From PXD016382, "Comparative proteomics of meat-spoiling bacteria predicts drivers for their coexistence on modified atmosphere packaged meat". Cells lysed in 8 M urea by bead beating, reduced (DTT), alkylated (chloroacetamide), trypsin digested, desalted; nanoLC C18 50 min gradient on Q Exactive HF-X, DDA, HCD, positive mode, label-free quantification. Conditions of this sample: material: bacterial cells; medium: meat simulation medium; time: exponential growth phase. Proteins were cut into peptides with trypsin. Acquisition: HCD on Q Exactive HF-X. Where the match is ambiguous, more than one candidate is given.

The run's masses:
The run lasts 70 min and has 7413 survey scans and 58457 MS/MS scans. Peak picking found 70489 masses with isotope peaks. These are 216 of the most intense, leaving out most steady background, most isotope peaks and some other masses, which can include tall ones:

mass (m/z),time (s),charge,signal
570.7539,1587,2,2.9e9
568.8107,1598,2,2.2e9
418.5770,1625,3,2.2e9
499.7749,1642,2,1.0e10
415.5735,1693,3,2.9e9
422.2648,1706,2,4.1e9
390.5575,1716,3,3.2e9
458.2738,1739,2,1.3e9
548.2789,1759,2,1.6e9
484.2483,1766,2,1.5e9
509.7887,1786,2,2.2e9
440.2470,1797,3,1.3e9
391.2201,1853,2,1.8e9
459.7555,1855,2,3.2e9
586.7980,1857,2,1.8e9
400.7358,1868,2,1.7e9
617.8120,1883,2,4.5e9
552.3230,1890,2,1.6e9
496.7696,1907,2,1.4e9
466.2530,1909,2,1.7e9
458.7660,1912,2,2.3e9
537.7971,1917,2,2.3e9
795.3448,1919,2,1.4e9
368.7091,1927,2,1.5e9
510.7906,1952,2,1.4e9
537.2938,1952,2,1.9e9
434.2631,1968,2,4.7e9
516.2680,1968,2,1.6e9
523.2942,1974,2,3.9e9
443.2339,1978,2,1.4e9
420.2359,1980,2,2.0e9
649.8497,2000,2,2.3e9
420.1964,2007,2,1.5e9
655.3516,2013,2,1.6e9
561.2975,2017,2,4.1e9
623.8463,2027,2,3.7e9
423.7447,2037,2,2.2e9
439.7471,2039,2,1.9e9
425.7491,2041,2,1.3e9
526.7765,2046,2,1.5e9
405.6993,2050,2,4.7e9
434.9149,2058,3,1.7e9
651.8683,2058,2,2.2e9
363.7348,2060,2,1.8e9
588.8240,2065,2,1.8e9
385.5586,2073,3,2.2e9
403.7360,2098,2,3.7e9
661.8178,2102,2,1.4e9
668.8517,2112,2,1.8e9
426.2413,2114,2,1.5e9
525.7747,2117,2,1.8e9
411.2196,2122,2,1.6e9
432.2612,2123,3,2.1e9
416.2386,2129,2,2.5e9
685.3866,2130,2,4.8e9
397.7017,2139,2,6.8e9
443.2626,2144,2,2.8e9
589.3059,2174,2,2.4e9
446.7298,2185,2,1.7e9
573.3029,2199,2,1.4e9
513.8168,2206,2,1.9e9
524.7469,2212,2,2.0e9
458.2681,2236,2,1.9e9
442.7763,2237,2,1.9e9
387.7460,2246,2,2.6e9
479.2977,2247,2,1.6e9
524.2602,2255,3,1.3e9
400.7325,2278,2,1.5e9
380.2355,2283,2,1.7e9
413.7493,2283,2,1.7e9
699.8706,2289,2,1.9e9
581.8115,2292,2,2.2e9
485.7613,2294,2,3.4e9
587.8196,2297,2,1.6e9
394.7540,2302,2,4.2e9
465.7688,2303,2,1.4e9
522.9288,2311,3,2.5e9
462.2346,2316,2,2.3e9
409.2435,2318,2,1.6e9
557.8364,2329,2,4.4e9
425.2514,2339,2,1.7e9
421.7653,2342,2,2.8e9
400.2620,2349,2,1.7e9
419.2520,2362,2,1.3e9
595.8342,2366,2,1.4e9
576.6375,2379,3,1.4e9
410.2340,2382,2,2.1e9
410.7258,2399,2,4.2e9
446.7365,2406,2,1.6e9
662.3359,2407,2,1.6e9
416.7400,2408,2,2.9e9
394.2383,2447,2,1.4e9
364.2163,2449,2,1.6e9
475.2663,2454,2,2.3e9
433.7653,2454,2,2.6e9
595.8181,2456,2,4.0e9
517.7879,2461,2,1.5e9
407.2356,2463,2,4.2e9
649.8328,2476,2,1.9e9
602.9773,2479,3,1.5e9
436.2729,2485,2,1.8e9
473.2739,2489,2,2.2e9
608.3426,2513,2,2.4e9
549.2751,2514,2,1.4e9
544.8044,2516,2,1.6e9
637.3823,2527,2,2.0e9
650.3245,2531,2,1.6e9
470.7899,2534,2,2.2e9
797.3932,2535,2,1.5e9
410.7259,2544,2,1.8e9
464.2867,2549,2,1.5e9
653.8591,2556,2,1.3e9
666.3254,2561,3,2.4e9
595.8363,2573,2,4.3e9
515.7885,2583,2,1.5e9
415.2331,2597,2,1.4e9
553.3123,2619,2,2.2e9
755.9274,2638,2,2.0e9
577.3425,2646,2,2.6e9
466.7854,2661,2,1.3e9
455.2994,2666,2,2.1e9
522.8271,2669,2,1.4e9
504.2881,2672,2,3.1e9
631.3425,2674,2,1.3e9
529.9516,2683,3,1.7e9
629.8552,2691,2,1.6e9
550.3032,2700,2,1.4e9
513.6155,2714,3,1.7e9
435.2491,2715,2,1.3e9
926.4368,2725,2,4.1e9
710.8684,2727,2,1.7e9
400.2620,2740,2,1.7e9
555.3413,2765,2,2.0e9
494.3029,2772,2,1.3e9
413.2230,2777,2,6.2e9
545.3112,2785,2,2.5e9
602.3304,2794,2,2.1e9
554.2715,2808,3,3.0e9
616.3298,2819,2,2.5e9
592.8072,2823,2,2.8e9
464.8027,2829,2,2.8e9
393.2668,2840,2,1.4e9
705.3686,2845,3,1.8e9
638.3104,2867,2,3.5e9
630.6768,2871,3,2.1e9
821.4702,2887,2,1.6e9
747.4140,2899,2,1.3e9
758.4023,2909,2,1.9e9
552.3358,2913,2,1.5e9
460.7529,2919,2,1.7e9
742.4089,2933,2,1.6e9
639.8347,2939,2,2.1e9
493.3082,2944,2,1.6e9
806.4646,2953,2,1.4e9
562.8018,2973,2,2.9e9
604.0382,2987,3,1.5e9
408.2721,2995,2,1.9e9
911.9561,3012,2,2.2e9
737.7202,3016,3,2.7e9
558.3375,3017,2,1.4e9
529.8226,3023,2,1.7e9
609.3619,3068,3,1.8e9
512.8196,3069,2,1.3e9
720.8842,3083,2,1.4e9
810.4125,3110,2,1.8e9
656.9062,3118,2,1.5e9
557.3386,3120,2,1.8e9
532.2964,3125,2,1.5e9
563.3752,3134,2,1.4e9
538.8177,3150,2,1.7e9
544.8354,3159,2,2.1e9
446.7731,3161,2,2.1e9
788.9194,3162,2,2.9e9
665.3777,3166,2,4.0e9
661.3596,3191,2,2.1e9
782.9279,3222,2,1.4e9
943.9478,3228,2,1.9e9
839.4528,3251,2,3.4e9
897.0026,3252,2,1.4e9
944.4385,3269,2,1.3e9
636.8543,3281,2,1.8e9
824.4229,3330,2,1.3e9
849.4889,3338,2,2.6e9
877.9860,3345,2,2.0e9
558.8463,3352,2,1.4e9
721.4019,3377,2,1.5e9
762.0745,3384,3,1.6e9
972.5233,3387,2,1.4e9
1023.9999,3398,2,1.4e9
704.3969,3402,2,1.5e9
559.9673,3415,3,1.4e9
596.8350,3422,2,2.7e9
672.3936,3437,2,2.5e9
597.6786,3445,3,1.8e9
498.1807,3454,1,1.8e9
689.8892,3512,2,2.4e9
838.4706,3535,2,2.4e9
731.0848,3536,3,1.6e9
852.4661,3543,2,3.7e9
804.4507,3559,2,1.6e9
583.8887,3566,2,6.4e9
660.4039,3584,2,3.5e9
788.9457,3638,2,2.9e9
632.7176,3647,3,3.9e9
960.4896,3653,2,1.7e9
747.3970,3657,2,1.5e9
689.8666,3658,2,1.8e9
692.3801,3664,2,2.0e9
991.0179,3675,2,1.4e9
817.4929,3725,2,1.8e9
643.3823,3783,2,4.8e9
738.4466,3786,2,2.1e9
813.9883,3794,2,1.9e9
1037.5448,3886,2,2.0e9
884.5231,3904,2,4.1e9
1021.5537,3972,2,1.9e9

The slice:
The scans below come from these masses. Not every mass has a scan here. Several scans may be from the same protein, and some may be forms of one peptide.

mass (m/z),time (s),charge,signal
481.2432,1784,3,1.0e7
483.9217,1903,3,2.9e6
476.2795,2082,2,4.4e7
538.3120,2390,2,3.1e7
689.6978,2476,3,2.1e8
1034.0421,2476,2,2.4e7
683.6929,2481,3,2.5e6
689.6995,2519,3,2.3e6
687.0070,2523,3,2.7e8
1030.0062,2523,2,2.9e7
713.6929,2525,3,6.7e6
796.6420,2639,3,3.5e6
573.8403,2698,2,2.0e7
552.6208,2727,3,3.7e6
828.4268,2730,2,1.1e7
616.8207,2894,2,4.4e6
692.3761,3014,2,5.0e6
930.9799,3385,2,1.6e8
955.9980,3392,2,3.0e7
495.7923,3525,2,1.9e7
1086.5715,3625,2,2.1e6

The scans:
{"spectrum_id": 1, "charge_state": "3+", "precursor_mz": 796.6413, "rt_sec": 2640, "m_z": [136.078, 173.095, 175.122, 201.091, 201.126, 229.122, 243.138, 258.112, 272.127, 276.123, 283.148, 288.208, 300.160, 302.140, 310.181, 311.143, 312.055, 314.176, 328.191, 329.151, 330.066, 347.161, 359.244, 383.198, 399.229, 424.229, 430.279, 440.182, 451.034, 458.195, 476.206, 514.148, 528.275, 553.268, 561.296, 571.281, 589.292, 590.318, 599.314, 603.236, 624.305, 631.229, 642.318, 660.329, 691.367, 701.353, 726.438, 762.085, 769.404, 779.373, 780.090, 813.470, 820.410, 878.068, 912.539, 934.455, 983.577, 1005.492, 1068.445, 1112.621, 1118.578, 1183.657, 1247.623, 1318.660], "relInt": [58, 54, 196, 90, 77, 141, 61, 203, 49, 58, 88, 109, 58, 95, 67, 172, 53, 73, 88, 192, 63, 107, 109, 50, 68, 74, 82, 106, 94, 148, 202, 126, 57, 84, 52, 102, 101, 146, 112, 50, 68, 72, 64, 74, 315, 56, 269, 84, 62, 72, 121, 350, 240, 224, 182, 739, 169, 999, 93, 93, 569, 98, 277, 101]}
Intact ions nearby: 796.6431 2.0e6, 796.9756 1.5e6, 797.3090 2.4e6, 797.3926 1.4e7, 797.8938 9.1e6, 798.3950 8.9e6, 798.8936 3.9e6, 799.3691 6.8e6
Sequences that fit: unidentified

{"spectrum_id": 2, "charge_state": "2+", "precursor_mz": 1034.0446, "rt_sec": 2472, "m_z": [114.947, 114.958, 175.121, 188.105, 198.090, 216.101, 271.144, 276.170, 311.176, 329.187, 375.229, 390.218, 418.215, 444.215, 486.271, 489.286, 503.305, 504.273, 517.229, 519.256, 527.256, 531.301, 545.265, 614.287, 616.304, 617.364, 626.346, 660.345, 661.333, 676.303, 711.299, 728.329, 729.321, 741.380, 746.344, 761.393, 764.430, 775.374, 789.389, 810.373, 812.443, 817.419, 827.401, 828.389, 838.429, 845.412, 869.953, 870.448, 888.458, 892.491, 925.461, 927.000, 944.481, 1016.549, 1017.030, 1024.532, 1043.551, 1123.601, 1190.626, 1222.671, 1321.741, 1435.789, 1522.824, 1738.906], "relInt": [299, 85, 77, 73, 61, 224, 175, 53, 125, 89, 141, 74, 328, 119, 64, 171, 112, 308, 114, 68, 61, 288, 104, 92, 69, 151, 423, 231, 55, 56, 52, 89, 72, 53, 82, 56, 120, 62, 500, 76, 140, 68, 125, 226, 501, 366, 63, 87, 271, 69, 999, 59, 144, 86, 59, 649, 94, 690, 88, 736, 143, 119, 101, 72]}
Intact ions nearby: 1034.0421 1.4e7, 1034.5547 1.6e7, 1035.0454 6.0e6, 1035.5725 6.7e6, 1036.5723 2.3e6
Sequences that fit:
- NTIDTSNVVVVSPDHGGVTR (99%)
Source protein: Ribose-phosphate pyrophosphokinase (prs, A0A1D2M0D6)
Explained peaks: y1 at 175.121, y2 at 276.170, y5 at 489.286, y6 at 626.346, y7 at 741.380, y8 at 838.429, y9 at 925.461, y10 at 1024.532, y11 at 1123.601, y12 at 1222.671, y13 at 1321.741, y14 at 1435.789, y15 at 1522.824, y16 2+ at 812.443, y17 at 1738.906, y17 2+ at 869.953, b2 at 216.101, b3 at 329.187, b4 at 444.215, b5 at 545.265, b7 at 746.344, b8 at 845.412, b9 at 944.481, b10 at 1043.551, b2-H2O at 198.090, b3-H2O at 311.176, b5-H2O at 527.256, b6-H2O at 614.287, b7-H2O at 728.329, b7-NH3 at 729.321, b8-H2O at 827.401, b8-NH3 at 828.389, a2 at 188.105, a8 at 817.419, y17 2+ M+1 at 870.448

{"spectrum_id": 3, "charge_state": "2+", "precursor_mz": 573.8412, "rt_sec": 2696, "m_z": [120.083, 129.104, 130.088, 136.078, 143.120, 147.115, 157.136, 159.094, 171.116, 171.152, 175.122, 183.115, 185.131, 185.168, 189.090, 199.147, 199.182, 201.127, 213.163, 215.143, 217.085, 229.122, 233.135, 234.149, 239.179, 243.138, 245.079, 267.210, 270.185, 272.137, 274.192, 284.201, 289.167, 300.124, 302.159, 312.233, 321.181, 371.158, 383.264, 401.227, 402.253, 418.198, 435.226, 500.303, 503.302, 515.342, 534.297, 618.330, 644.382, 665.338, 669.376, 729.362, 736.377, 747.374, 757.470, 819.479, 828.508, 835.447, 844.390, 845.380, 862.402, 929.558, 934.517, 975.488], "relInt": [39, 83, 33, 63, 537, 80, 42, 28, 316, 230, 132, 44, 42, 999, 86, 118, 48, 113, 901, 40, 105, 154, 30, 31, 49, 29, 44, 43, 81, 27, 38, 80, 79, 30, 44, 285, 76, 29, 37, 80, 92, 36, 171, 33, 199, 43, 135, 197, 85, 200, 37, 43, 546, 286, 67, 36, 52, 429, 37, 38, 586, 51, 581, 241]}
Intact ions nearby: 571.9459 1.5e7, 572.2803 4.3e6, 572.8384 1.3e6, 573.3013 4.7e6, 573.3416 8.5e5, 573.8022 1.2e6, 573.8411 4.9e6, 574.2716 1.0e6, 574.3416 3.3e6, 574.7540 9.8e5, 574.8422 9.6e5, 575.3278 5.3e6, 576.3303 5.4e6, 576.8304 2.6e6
Sequences that fit:
- VIVVAMVNSSK (99%)
Source protein: Phosphopantetheine adenylyltransferase (coaD, A0A291C119)
Explained peaks: y1 at 147.115, y2 at 234.149, y3 at 321.181, y4 at 435.226, y5 at 534.297, y6 at 665.338, y7 at 736.377, y8 at 835.447, y9 at 934.517, b2 at 213.163, b3 at 312.233, y1-H2O at 129.104, y1-NH3 at 130.088, y4-NH3 at 418.198, a2 at 185.168, VV-CO internal at 171.152, VV internal at 199.147, VVA internal at 270.185, VAM internal at 302.159, VVAM internal at 401.227
Another precursor seems to contribute: GLLDEDTLNR/2 at m/z 573.30, with b2 at 171.116, y1 at 175.122, b3 at 284.201, y2 at 289.167, y3 at 402.253, y4 at 503.302, y5 at 618.330, y6 at 747.374, y7 at 862.402, y8 at 975.488

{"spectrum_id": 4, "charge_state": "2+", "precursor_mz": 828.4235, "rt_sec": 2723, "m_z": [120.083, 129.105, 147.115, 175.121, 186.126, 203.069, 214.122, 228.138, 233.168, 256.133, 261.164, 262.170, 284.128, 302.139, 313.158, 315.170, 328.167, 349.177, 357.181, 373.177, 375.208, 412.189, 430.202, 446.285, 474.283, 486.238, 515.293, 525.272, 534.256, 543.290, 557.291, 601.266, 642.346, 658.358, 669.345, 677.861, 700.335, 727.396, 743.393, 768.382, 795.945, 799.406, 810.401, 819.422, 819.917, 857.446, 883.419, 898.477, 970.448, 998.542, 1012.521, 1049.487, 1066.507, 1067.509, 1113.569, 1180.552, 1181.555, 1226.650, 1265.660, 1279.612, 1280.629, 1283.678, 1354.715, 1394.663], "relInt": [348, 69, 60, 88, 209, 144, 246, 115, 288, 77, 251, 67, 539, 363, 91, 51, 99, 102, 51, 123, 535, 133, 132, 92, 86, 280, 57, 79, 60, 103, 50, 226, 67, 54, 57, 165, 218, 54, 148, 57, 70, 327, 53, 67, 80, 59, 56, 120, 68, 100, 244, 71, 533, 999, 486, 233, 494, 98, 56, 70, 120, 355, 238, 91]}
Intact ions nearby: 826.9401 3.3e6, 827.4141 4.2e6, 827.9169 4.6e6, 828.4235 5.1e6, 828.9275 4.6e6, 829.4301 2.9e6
Sequences that fit:
- DSVAGLTNVVVDHSDK (90%)
Source protein: Phosphopantetheine adenylyltransferase (coaD, A0A291C119)
Explained peaks: y1 at 147.115, y3 at 349.177, y4 at 486.238, y5 at 601.266, y6 at 700.335, y7 at 799.406, y8 at 898.477, y9 at 1012.521, y10 at 1113.569, y10 2+ at 557.291, y11 at 1226.650, y12 at 1283.678, y12 2+ at 642.346, y13 at 1354.715, y13 2+ at 677.861, y14 2+ at 727.396, b2 at 203.069, b3 at 302.139, b4 at 373.177, b5 at 430.202, b6 at 543.290, b9 at 857.446, y1-H2O at 129.105, y12-H2O at 1265.660, y13-NH3 2+ at 669.345, b3-H2O at 284.128, b5-H2O at 412.189, b6-H2O at 525.272, a6 at 515.293, parent-H2O 2+ at 819.422, parent-NH3 2+ at 819.917, NV-CO internal at 186.126, NV internal at 214.122, VAG internal at 228.138, TNV internal at 315.170

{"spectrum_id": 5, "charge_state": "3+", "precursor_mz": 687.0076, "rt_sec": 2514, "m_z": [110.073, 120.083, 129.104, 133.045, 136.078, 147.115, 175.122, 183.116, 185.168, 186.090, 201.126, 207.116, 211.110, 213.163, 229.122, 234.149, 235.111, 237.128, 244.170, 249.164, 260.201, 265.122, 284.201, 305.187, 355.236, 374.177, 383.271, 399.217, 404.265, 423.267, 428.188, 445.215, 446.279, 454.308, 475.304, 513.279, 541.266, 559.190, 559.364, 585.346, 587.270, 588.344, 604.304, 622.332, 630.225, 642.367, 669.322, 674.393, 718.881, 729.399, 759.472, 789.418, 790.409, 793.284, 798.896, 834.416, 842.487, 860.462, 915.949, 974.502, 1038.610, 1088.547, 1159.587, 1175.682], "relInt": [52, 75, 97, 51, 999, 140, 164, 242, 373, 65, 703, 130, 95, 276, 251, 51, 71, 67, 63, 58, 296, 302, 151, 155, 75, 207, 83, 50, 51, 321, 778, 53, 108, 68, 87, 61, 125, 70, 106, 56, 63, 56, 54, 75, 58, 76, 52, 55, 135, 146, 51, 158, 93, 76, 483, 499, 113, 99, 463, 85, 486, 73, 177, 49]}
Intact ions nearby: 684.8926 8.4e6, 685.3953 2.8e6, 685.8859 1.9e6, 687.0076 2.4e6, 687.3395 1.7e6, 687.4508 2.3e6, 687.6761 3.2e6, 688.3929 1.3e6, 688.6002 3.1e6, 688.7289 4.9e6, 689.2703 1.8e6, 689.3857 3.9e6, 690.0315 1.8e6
Sequences that fit:
- EVYAC(cam)C(cam)THPVLSGPAIER (98%)
Source protein: Ribose-phosphate pyrophosphokinase (prs, A0A1D2M0D6)
Explained peaks: y1 at 175.122, y5 at 585.346, y6 at 642.367, y7 at 729.399, y8 at 842.487, y10 at 1038.610, y11 at 1175.682, y11 2+ at 588.344, y13 2+ at 718.881, y14 2+ at 798.896, y15 2+ at 834.416, y16 2+ at 915.949, b2 at 229.122, b2-H2O at 211.110, b3-H2O at 374.177, b4-H2O at 445.215, a2 at 201.126, YA-CO internal at 207.116, YA internal at 235.111, imm(H) at 110.073, imm(C(cam)) at 133.045, imm(Y) at 136.078
Another precursor seems to contribute: LVANNADDISLAR/2 at m/z 686.37, with b2 at 213.163, b3 at 284.201, y4 at 446.279, y5 at 559.364, y6 at 674.393, y7 at 789.418, y8 at 860.462, y9 at 974.502, y10 at 1088.547, y11 at 1159.587

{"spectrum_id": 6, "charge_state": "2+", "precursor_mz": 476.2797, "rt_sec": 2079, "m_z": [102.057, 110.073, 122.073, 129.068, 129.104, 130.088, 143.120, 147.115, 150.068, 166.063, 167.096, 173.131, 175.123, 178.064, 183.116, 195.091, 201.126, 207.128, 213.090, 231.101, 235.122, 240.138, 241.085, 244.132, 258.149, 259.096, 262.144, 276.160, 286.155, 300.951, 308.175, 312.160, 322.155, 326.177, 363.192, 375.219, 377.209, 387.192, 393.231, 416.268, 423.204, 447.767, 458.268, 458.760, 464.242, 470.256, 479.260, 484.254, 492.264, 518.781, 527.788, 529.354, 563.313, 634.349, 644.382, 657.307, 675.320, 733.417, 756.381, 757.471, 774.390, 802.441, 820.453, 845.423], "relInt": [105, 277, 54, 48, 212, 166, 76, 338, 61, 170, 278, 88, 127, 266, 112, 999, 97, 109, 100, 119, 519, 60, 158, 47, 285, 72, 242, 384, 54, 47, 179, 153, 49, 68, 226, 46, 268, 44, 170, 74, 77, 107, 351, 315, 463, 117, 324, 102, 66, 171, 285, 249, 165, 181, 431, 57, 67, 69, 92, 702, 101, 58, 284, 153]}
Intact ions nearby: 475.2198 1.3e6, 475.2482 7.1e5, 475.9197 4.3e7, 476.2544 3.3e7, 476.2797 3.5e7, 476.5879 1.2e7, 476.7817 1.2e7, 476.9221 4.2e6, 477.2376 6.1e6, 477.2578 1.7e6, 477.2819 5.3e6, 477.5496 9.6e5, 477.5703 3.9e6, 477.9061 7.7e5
Sequences that fit:
- GHLDIIQR (99%)
Source protein: Phosphopantetheine adenylyltransferase (coaD, A0A291C119)
Explained peaks: y1 at 175.123, y3 at 416.268, y4 at 529.354, y5 at 644.382, y6 at 757.471, y7 2+ at 447.767, b2 at 195.091, b3 at 308.175, b4 at 423.204, y2-NH3 at 286.155, a2 at 167.096, imm(H) at 110.073
Another precursor seems to contribute: EEIPHSVAVTTDK/3 at m/z 475.92, with y1 at 147.115, b2 at 259.096, y2 at 262.144, y3 at 363.192, y4 at 464.242, y5 at 563.313, y6 at 634.349, y7 at 733.417, y8 at 820.453

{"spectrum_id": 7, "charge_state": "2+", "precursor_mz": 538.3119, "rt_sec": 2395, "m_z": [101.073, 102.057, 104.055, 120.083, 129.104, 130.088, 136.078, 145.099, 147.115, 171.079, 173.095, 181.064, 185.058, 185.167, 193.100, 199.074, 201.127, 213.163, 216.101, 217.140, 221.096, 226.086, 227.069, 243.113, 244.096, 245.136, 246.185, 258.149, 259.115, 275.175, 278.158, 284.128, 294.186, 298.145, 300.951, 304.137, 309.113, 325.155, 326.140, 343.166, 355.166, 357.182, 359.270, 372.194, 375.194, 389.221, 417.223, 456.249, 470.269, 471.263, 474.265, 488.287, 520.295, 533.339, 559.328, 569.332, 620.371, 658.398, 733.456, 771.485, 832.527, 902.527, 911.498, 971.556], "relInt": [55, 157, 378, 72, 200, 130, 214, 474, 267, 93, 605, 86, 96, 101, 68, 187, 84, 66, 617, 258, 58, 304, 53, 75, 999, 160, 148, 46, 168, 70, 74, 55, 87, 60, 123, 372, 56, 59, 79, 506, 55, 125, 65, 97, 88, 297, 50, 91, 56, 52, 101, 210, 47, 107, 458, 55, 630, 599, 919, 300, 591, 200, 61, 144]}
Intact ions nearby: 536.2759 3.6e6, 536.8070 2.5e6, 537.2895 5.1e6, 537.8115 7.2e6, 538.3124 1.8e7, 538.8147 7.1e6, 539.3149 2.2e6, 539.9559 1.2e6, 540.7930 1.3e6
Sequences that fit:
- NEVISSSIVK (99%)
Source protein: Phosphopantetheine adenylyltransferase (coaD, A0A291C119)
Explained peaks: y1 at 147.115, y2 at 246.185, y3 at 359.270, y5 at 533.339, y6 at 620.371, y7 at 733.456, y8 at 832.527, b2 at 244.096, b3 at 343.166, b4 at 456.249, y1-H2O at 129.104, y1-NH3 at 130.088, b2-H2O at 226.086, b2-NH3 at 227.069, b3-H2O at 325.155, b3-NH3 at 326.140, b9-H2O at 911.498, a2 at 216.101, VI-CO internal at 185.167, IS internal at 201.127, VI internal at 213.163, ISSS internal at 375.194, imm(E) at 102.057

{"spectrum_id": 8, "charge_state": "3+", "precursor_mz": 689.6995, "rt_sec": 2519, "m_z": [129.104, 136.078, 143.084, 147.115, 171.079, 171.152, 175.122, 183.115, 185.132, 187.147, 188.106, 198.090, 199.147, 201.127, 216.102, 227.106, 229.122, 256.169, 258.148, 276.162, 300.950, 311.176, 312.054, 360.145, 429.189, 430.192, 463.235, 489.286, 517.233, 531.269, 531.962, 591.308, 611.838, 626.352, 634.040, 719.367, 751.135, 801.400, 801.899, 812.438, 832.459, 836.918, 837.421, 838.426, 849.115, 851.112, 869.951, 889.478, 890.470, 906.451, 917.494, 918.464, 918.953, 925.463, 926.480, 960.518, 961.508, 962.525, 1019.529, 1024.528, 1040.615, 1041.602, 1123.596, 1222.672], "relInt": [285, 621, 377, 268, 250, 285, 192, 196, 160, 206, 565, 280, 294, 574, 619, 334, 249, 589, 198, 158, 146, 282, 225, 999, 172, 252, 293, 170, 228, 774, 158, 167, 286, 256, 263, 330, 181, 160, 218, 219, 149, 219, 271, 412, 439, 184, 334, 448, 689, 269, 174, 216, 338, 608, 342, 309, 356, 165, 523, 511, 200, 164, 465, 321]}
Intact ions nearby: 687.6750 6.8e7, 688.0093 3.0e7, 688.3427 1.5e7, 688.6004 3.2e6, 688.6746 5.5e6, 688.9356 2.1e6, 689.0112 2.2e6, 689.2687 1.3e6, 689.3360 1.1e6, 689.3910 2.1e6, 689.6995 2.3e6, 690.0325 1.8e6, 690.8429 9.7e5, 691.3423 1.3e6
Same neutral mass as scan 2, at another charge. The peaks in common include scan 2's y6, y8, y9, y10, y11, y12, y16 2+ and y17 2+.
Sequences that fit:
- NTIDTSNVVVVSPDHGGVTR (99%)
Source protein: Ribose-phosphate pyrophosphokinase (prs, A0A1D2M0D6)
Explained peaks: y1 at 175.122, y5 at 489.286, y6 at 626.352, y8 at 838.426, y9 at 925.463, y9 2+ at 463.235, y10 at 1024.528, y11 at 1123.596, y12 at 1222.672, y12 2+ at 611.838, y16 2+ at 812.438, y17 2+ at 869.951, b2 at 216.102, y18-H2O 2+ at 917.494, b2-H2O at 198.090, b3-H2O at 311.176, a2 at 188.106, GVT internal at 258.148

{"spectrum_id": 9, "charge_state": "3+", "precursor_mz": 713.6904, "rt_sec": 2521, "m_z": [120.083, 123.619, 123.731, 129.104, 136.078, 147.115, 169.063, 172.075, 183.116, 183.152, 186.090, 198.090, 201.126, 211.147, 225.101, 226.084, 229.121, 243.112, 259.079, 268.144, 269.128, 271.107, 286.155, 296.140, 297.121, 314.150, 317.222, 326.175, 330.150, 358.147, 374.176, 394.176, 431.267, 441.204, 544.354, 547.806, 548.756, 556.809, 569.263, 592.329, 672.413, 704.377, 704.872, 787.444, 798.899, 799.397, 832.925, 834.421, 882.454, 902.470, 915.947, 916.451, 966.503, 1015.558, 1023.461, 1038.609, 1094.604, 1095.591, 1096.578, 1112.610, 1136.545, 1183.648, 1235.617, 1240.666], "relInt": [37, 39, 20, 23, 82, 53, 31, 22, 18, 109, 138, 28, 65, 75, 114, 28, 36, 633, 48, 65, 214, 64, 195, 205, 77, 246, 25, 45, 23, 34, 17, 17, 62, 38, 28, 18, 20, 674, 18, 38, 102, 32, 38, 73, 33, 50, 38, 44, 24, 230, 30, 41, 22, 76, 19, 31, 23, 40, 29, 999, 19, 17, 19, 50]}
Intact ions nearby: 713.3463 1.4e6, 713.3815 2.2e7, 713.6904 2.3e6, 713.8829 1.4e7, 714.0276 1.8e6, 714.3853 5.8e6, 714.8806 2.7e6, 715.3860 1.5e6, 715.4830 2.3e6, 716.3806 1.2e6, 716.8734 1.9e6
Sequences that fit:
- EM(ox)VVTNTIVLTEDKQC(cam)DK (90%)
Source protein: Ribose-phosphate pyrophosphokinase (prs, A0A1D2M0D6)
Explained peaks: y1 at 147.115, y8 at 1023.461, y9 at 1136.545, y10 at 1235.617, y14 2+ at 832.925, y15 2+ at 882.454, y1-H2O at 129.104, b2-H2O at 259.079, b3-H2O at 358.147
Another precursor seems to contribute: ANGAPIDDGAINGIK/2 at m/z 713.38, with b2 at 186.090, b3 at 243.112, b4 at 314.150, y3 at 317.222, y4 at 431.267, y5 at 544.354, y7 at 672.413, y8 at 787.444, y9 at 902.470, y10 at 1015.558, y11 at 1112.610, y12 at 1183.648, y13 at 1240.666

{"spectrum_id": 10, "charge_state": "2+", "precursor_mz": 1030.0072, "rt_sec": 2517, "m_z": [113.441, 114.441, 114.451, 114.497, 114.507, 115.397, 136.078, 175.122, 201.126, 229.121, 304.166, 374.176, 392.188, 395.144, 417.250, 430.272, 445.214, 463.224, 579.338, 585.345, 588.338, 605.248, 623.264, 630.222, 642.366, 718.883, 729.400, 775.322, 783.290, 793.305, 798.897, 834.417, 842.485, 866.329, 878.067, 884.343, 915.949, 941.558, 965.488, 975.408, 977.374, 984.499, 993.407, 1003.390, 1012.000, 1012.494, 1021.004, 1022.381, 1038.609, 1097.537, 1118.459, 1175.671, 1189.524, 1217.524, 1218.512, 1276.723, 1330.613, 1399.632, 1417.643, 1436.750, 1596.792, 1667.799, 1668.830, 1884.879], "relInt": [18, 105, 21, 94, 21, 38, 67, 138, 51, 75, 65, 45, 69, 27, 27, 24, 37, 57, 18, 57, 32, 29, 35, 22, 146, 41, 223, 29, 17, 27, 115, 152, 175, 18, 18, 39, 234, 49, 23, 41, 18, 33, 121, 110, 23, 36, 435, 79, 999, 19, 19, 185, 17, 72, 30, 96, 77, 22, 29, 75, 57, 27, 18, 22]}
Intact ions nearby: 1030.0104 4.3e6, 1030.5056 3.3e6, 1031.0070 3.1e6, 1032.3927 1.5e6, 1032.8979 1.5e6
Same neutral mass as scan 5, in a different charge state and at about the same time. The peaks in common include scan 5's y8, y10, y11, y11 2+, y13 2+, y14 2+, y15 2+ and y16 2+.
Sequences that fit:
- EVYAC(cam)C(cam)THPVLSGPAIER (98%)
Source protein: Ribose-phosphate pyrophosphokinase (prs, A0A1D2M0D6)
Explained peaks: y1 at 175.122, y2 at 304.166, y3 at 417.250, y5 at 585.345, y6 at 642.366, y7 at 729.400, y8 at 842.485, y9 at 941.558, y10 at 1038.609, y11 at 1175.671, y11 2+ at 588.338, y12 at 1276.723, y13 at 1436.750, y13 2+ at 718.883, y14 at 1596.792, y14 2+ at 798.897, y15 2+ at 834.417, y16 2+ at 915.949, y17 2+ at 965.488, b2 at 229.121, b3 at 392.188, b4 at 463.224, b5 at 623.264, b6 at 783.290, b7 at 884.343, b9 at 1118.459, b10 at 1217.524, b11 at 1330.613, b12 at 1417.643, b17 at 1884.879, y11-H2O 2+ at 579.338, b3-H2O at 374.176, b4-H2O at 445.214, b5-H2O at 605.248, b7-H2O at 866.329, b8-H2O at 1003.390, b12-H2O at 1399.632, a2 at 201.126, a10 at 1189.524, parent-H2O 2+ at 1021.004, YAC(cam) internal at 395.144, imm(Y) at 136.078

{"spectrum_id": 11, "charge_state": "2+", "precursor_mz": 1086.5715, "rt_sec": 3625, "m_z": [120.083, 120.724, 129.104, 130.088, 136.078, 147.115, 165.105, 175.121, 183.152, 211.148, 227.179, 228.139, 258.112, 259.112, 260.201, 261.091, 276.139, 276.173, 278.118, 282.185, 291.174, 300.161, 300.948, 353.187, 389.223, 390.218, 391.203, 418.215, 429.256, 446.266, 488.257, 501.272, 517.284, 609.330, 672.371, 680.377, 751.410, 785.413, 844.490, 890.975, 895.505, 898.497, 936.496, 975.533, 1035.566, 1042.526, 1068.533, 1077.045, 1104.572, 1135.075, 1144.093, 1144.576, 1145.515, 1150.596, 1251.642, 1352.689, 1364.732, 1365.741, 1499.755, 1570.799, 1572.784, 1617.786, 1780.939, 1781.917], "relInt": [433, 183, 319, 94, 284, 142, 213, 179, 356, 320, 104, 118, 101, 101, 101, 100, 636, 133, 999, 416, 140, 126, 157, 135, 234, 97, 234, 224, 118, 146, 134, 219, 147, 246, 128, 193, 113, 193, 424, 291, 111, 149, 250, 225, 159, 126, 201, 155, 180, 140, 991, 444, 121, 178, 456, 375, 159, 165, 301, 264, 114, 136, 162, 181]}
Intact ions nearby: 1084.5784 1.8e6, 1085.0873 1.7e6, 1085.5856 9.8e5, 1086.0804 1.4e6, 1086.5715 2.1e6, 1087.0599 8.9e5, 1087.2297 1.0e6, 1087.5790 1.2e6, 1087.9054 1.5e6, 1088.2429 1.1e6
Sequences that fit:
- YNLPIAFTTDVNAAAYGELK at M+1 (99%)
Source protein: fructokinase (CNY62_00330, A0A1D2LYI5)
Explained peaks: y1 at 147.115, y2 at 260.201, y4 at 446.266, y5 at 609.330, y6 at 680.377, y7 at 751.410, y9 at 936.496, y10 at 1035.566, y11 at 1150.596, y12 at 1251.642, y13 at 1352.689, y14 at 1499.755, y15 at 1570.799, y17 at 1780.939, y17 2+ at 890.975, b2 at 278.118, b3 at 391.203, b4 at 488.257, y1-H2O at 129.104, y1-NH3 at 130.088, b2-NH3 at 261.091, PIA internal at 282.185, GEL internal at 300.161, PIAF internal at 429.256, imm(F) at 120.083, imm(Y) at 136.078

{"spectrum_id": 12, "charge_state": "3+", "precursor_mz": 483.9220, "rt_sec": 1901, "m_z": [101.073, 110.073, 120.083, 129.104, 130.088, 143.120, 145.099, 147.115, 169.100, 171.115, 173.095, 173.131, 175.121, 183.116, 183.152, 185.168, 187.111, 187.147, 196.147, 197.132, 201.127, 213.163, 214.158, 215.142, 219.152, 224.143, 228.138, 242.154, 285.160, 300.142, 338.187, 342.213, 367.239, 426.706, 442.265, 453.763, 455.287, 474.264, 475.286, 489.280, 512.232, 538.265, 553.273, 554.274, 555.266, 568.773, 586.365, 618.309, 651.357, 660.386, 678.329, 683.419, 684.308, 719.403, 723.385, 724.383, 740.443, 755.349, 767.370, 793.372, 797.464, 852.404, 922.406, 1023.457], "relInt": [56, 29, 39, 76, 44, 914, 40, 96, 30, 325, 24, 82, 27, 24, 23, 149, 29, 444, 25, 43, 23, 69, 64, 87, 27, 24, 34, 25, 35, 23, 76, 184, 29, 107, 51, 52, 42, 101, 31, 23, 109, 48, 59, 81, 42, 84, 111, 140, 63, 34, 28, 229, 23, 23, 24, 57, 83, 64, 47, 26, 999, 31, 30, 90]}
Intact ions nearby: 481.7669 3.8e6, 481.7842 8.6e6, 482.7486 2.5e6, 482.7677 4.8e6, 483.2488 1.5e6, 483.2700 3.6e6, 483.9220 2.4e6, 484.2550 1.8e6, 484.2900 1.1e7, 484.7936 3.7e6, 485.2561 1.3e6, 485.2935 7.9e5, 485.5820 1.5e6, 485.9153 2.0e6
Sequences that fit:
- TIVLTEDKQC(cam)DK (99%)
Source protein: Ribose-phosphate pyrophosphokinase (prs, A0A1D2M0D6)
Explained peaks: y1 at 147.115, y5 at 678.329, y7 at 922.406, y8 at 1023.457, y8 2+ at 512.232, y9 2+ at 568.773, y10 2+ at 618.309, b2 at 215.142, y1-H2O at 129.104, y1-NH3 at 130.088, b2-H2O at 197.132, a2 at 187.147, imm(Q) at 101.073

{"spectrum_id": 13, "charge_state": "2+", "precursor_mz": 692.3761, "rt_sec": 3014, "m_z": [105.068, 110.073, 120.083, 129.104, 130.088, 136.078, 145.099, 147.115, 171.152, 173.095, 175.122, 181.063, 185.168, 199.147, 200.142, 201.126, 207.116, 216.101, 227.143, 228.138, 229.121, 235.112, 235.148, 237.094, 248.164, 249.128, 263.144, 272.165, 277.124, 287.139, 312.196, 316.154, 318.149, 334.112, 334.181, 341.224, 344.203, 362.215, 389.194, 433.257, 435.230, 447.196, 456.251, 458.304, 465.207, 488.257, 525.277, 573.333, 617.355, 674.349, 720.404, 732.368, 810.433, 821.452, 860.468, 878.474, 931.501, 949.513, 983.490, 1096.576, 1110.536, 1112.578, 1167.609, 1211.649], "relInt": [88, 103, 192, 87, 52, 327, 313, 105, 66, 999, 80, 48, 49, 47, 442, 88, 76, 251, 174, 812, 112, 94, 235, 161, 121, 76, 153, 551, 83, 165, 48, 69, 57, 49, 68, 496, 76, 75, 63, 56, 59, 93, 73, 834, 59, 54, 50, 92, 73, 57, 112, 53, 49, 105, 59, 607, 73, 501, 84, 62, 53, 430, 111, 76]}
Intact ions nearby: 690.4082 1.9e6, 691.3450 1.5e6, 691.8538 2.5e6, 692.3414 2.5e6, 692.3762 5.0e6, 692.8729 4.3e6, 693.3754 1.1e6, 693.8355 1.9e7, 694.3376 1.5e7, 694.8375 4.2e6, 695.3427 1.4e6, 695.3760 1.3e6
Sequences that fit:
- TAVYAGTFDPLTK (90%)
Source protein: Phosphopantetheine adenylyltransferase (coaD, A0A291C119)
Explained peaks: y1 at 147.115, y2 at 248.164, y4 at 458.304, y5 at 573.333, y6 at 720.404, y7 at 821.452, y8 at 878.474, y9 at 949.513, y10 at 1112.578, y11 at 1211.649, b2 at 173.095, b3 at 272.165, b4 at 435.230, y1-H2O at 129.104, y1-NH3 at 130.088, y8-H2O at 860.468, y9-H2O at 931.501, b5-H2O at 488.257, a2 at 145.099, YA-CO internal at 207.116, YA internal at 235.112, VY-CO internal at 235.148, TF internal at 249.128, VY internal at 263.144, PLT internal at 312.196, AVY internal at 334.181, imm(F) at 120.083, imm(Y) at 136.078

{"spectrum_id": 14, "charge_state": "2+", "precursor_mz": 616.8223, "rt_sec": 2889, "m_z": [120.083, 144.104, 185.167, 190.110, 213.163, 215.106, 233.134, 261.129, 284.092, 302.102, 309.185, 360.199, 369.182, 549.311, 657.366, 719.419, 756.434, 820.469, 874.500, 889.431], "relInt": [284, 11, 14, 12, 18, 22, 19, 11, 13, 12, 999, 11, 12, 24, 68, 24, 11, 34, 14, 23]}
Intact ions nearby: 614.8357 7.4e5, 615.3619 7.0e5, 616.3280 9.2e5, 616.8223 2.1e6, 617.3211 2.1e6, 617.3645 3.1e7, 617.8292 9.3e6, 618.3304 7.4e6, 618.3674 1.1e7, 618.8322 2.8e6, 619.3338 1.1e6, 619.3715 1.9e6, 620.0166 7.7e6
Sequences that fit:
- IVMPYYGYAR (40%)
Source protein: Ribose-phosphate pyrophosphokinase (prs, A0A1D2M0D6), if the peptide is right
Explained peaks: y7 at 889.431, b2 at 213.163, a2 at 185.167

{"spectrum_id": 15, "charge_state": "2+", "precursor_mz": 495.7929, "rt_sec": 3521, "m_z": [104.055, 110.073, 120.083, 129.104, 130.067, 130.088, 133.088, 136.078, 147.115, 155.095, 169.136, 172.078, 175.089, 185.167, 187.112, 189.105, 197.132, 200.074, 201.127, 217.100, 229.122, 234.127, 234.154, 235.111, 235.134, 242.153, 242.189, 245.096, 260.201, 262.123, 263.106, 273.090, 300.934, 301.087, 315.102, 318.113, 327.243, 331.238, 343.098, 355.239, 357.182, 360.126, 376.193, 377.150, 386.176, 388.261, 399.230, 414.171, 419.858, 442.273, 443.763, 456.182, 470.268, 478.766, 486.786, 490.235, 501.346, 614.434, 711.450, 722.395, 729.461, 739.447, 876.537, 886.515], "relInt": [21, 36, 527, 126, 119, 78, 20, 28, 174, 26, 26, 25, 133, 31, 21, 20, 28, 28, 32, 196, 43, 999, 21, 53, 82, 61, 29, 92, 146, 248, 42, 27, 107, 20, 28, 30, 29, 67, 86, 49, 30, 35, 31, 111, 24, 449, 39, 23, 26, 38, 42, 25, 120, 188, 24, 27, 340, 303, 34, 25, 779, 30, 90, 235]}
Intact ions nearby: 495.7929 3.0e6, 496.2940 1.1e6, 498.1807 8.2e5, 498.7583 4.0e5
Sequences that fit:
- NFDLLGALK (99%)
Source protein: fructokinase (CNY62_00330, A0A1D2LYI5)
Explained peaks: y1 at 147.115, y2 at 260.201, y3 at 331.238, y4 at 388.261, y5 at 501.346, y6 at 614.434, y7 at 729.461, y8 at 876.537, b2 at 262.123, b3 at 377.150, b4 at 490.235, y1-H2O at 129.104, y1-NH3 at 130.088, y2-H2O at 242.189, y7-H2O at 711.450, b2-NH3 at 245.096, b3-NH3 at 360.126, a2 at 234.127, parent-H2O 2+ at 486.786, DL-CO internal at 201.127, DL internal at 229.122, FD-CO internal at 235.111, LGA internal at 242.153, FD internal at 263.106, LLGA internal at 355.239, FDL internal at 376.193, DLLG internal at 399.230, imm(F) at 120.083

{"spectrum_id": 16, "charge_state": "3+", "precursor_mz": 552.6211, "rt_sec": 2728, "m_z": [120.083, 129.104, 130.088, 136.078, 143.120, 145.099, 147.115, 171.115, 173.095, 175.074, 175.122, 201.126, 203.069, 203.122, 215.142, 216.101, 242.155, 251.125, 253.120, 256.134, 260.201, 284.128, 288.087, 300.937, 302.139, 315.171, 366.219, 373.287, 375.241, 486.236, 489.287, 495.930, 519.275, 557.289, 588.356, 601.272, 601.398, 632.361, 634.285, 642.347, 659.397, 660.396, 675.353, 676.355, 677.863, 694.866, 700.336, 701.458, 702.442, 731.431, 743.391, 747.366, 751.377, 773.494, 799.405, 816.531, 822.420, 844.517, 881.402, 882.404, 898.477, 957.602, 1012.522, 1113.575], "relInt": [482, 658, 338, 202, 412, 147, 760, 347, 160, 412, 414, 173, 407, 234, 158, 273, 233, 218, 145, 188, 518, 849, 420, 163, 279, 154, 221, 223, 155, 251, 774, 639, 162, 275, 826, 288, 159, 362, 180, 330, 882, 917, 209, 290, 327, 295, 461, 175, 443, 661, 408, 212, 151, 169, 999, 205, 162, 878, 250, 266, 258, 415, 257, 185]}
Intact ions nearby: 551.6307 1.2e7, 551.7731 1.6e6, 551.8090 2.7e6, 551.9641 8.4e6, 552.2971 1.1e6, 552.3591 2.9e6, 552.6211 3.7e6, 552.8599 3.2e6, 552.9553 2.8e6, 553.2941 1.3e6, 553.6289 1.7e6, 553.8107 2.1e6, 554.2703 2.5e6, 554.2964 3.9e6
The same neutral mass as scan 4, in a different charge state and at about the same time. Recurring here: scan 4's y6, y7, y8, y9, y10, y10 2+, y12 2+ and y13 2+.
Sequences that fit:
- DSVAGLTNVVVDHSDK (99%)
Source protein: Phosphopantetheine adenylyltransferase (coaD, A0A291C119)
Explained peaks: y1 at 147.115, y4 at 486.236, y5 at 601.272, y6 at 700.336, y7 at 799.405, y8 at 898.477, y9 at 1012.522, y10 at 1113.575, y10 2+ at 557.289, y12 2+ at 642.347, y13 2+ at 677.863, b2 at 203.069, b3 at 302.139, y1-H2O at 129.104, y1-NH3 at 130.088, b3-H2O at 284.128, a2 at 175.074, AGL internal at 242.155, TNV internal at 315.171
Another precursor seems to contribute: M(ox)FDKVDQLAVNSIR/3 at m/z 551.30, with y1 at 175.122, y3 at 375.241, y4 at 489.287, y5 at 588.356, y6 at 659.397

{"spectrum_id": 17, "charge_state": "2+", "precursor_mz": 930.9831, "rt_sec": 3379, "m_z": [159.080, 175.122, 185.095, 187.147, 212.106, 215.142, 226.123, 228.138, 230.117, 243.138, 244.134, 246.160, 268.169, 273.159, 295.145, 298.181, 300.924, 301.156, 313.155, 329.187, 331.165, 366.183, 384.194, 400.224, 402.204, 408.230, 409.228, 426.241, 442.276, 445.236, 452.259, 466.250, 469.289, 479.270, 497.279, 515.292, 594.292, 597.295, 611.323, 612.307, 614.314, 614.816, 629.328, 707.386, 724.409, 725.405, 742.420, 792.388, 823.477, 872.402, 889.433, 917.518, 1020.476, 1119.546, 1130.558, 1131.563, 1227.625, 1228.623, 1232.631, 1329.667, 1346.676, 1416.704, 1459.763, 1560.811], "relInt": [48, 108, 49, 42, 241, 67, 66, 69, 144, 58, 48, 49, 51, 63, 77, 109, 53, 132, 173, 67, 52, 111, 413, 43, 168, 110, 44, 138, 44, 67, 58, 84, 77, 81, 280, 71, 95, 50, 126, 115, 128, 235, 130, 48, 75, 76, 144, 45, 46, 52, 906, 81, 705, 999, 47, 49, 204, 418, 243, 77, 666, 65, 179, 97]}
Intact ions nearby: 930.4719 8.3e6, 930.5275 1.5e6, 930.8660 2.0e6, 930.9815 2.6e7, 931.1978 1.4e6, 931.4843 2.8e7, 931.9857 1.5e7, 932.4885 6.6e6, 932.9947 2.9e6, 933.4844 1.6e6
Sequences that fit:
- ASAATINIVMPYYGYAR (99%)
Source protein: Ribose-phosphate pyrophosphokinase (prs, A0A1D2M0D6)
Explained peaks: y1 at 175.122, y2 at 246.160, y3 at 409.228, y4 at 466.250, y7 at 889.433, y8 at 1020.476, y9 at 1119.546, y11 at 1346.676, y12 at 1459.763, y13 at 1560.811, b2 at 159.080, b3 at 230.117, b4 at 301.156, b5 at 402.204, b6 at 515.292, b8 at 742.420, y7-NH3 at 872.402, b3-H2O at 212.106, b5-H2O at 384.194, b6-H2O at 497.279, b7-H2O at 611.323, b7-NH3 at 612.307, b8-H2O at 724.409, b9-H2O at 823.477, a4 at 273.159, TI-CO internal at 187.147, TI internal at 215.142, AAT-H2O internal at 226.123, IN internal at 228.138, AAT internal at 244.134, TIN internal at 329.187, SAAT internal at 331.165, ATIN internal at 400.224, TINI internal at 442.276

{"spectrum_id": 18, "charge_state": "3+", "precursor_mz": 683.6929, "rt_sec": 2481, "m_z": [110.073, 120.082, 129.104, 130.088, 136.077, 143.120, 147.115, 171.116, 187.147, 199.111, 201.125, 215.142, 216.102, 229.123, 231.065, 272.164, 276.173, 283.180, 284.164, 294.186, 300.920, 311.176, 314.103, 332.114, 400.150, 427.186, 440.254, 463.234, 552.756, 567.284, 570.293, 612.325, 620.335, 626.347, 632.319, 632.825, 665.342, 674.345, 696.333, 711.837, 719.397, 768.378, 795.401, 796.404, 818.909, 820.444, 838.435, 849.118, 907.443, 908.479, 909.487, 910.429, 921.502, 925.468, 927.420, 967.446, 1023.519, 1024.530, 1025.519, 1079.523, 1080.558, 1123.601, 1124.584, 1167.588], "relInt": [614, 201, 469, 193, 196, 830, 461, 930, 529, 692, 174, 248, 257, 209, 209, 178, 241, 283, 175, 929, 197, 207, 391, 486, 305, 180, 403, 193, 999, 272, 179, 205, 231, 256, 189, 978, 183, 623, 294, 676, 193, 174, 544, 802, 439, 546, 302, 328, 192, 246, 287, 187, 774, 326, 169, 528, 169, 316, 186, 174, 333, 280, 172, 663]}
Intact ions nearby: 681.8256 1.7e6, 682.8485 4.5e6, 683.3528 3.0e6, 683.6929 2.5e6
Sequences that fit:
- NTIDT(-h2o)SNVVVVSPDHGGVTR (15%)
- NTIDTS(-h2o)NVVVVSPDHGGVTR (15%)
- NTID(-h2o)TSNVVVVSPDHGGVTR (10%)
These differ only in where the modification sits.
Source protein: Ribose-phosphate pyrophosphokinase (prs, A0A1D2M0D6), if the peptide is right
Explained peaks for the first candidate: y2 at 276.173, y6 at 626.347, y8 at 838.435, y9 at 925.468, y9 2+ at 463.234, y10 at 1024.530, y11 at 1123.601, b2 at 216.102, y9-H2O at 907.443, y18-H2O 2+ at 908.479, b3-H2O at 311.176, b4-NH3 at 427.186, imm(H) at 110.073

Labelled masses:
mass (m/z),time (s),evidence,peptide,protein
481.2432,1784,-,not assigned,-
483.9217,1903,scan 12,TIVLTEDKQC(cam)DK,prs
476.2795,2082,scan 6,GHLDIIQR,coaD
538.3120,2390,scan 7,NEVISSSIVK,coaD
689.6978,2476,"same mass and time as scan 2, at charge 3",NTIDTSNVVVVSPDHGGVTR,prs
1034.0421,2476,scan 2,NTIDTSNVVVVSPDHGGVTR,prs
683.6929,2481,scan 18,NTIDT(-h2o)SNVVVVSPDHGGVTR (only a guess),"prs, if the peptide is right"
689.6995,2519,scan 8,NTIDTSNVVVVSPDHGGVTR,prs
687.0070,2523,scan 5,EVYAC(cam)C(cam)THPVLSGPAIER,prs
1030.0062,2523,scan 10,EVYAC(cam)C(cam)THPVLSGPAIER,prs
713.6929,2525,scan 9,EM(ox)VVTNTIVLTEDKQC(cam)DK,prs
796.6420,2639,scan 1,not assigned,-
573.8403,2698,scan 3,VIVVAMVNSSK,coaD
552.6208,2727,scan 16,DSVAGLTNVVVDHSDK,coaD
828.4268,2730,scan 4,DSVAGLTNVVVDHSDK,coaD
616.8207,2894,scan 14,IVMPYYGYAR (only a guess),"prs, if the peptide is right"
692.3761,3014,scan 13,TAVYAGTFDPLTK,coaD
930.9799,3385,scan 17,ASAATINIVMPYYGYAR,prs
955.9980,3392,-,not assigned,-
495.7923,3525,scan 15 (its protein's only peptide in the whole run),NFDLLGALK,fructokinase (A0A1D2LYI5) (rests on one peptide)
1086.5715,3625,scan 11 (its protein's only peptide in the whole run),YNLPIAFTTDVNAAAYGELK at M+1,fructokinase (A0A1D2LYI5) (rests on one peptide)

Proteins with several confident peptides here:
- Scans 2, 5, 8, 9, 10, 12 and 17: 5 peptides of Ribose-phosphate pyrophosphokinase (prs, A0A1D2M0D6). These scans cover residues 86-102, 163-182, 248-265 and 273-290 of its 318 residues. Scans 14 and 18 may belong here too.
- Scans 3, 4, 6, 7, 13 and 16: 5 peptides of Phosphopantetheine adenylyltransferase (coaD, A0A291C119). These scans cover residues 5-25, 33-43, 58-73 and 125-134 of its 164 residues.
- Scans 11 and 15: 2 peptides of fructokinase (CNY62_00330, A0A1D2LYI5). These scans cover residues 84-92 and 95-114 of its 286 residues.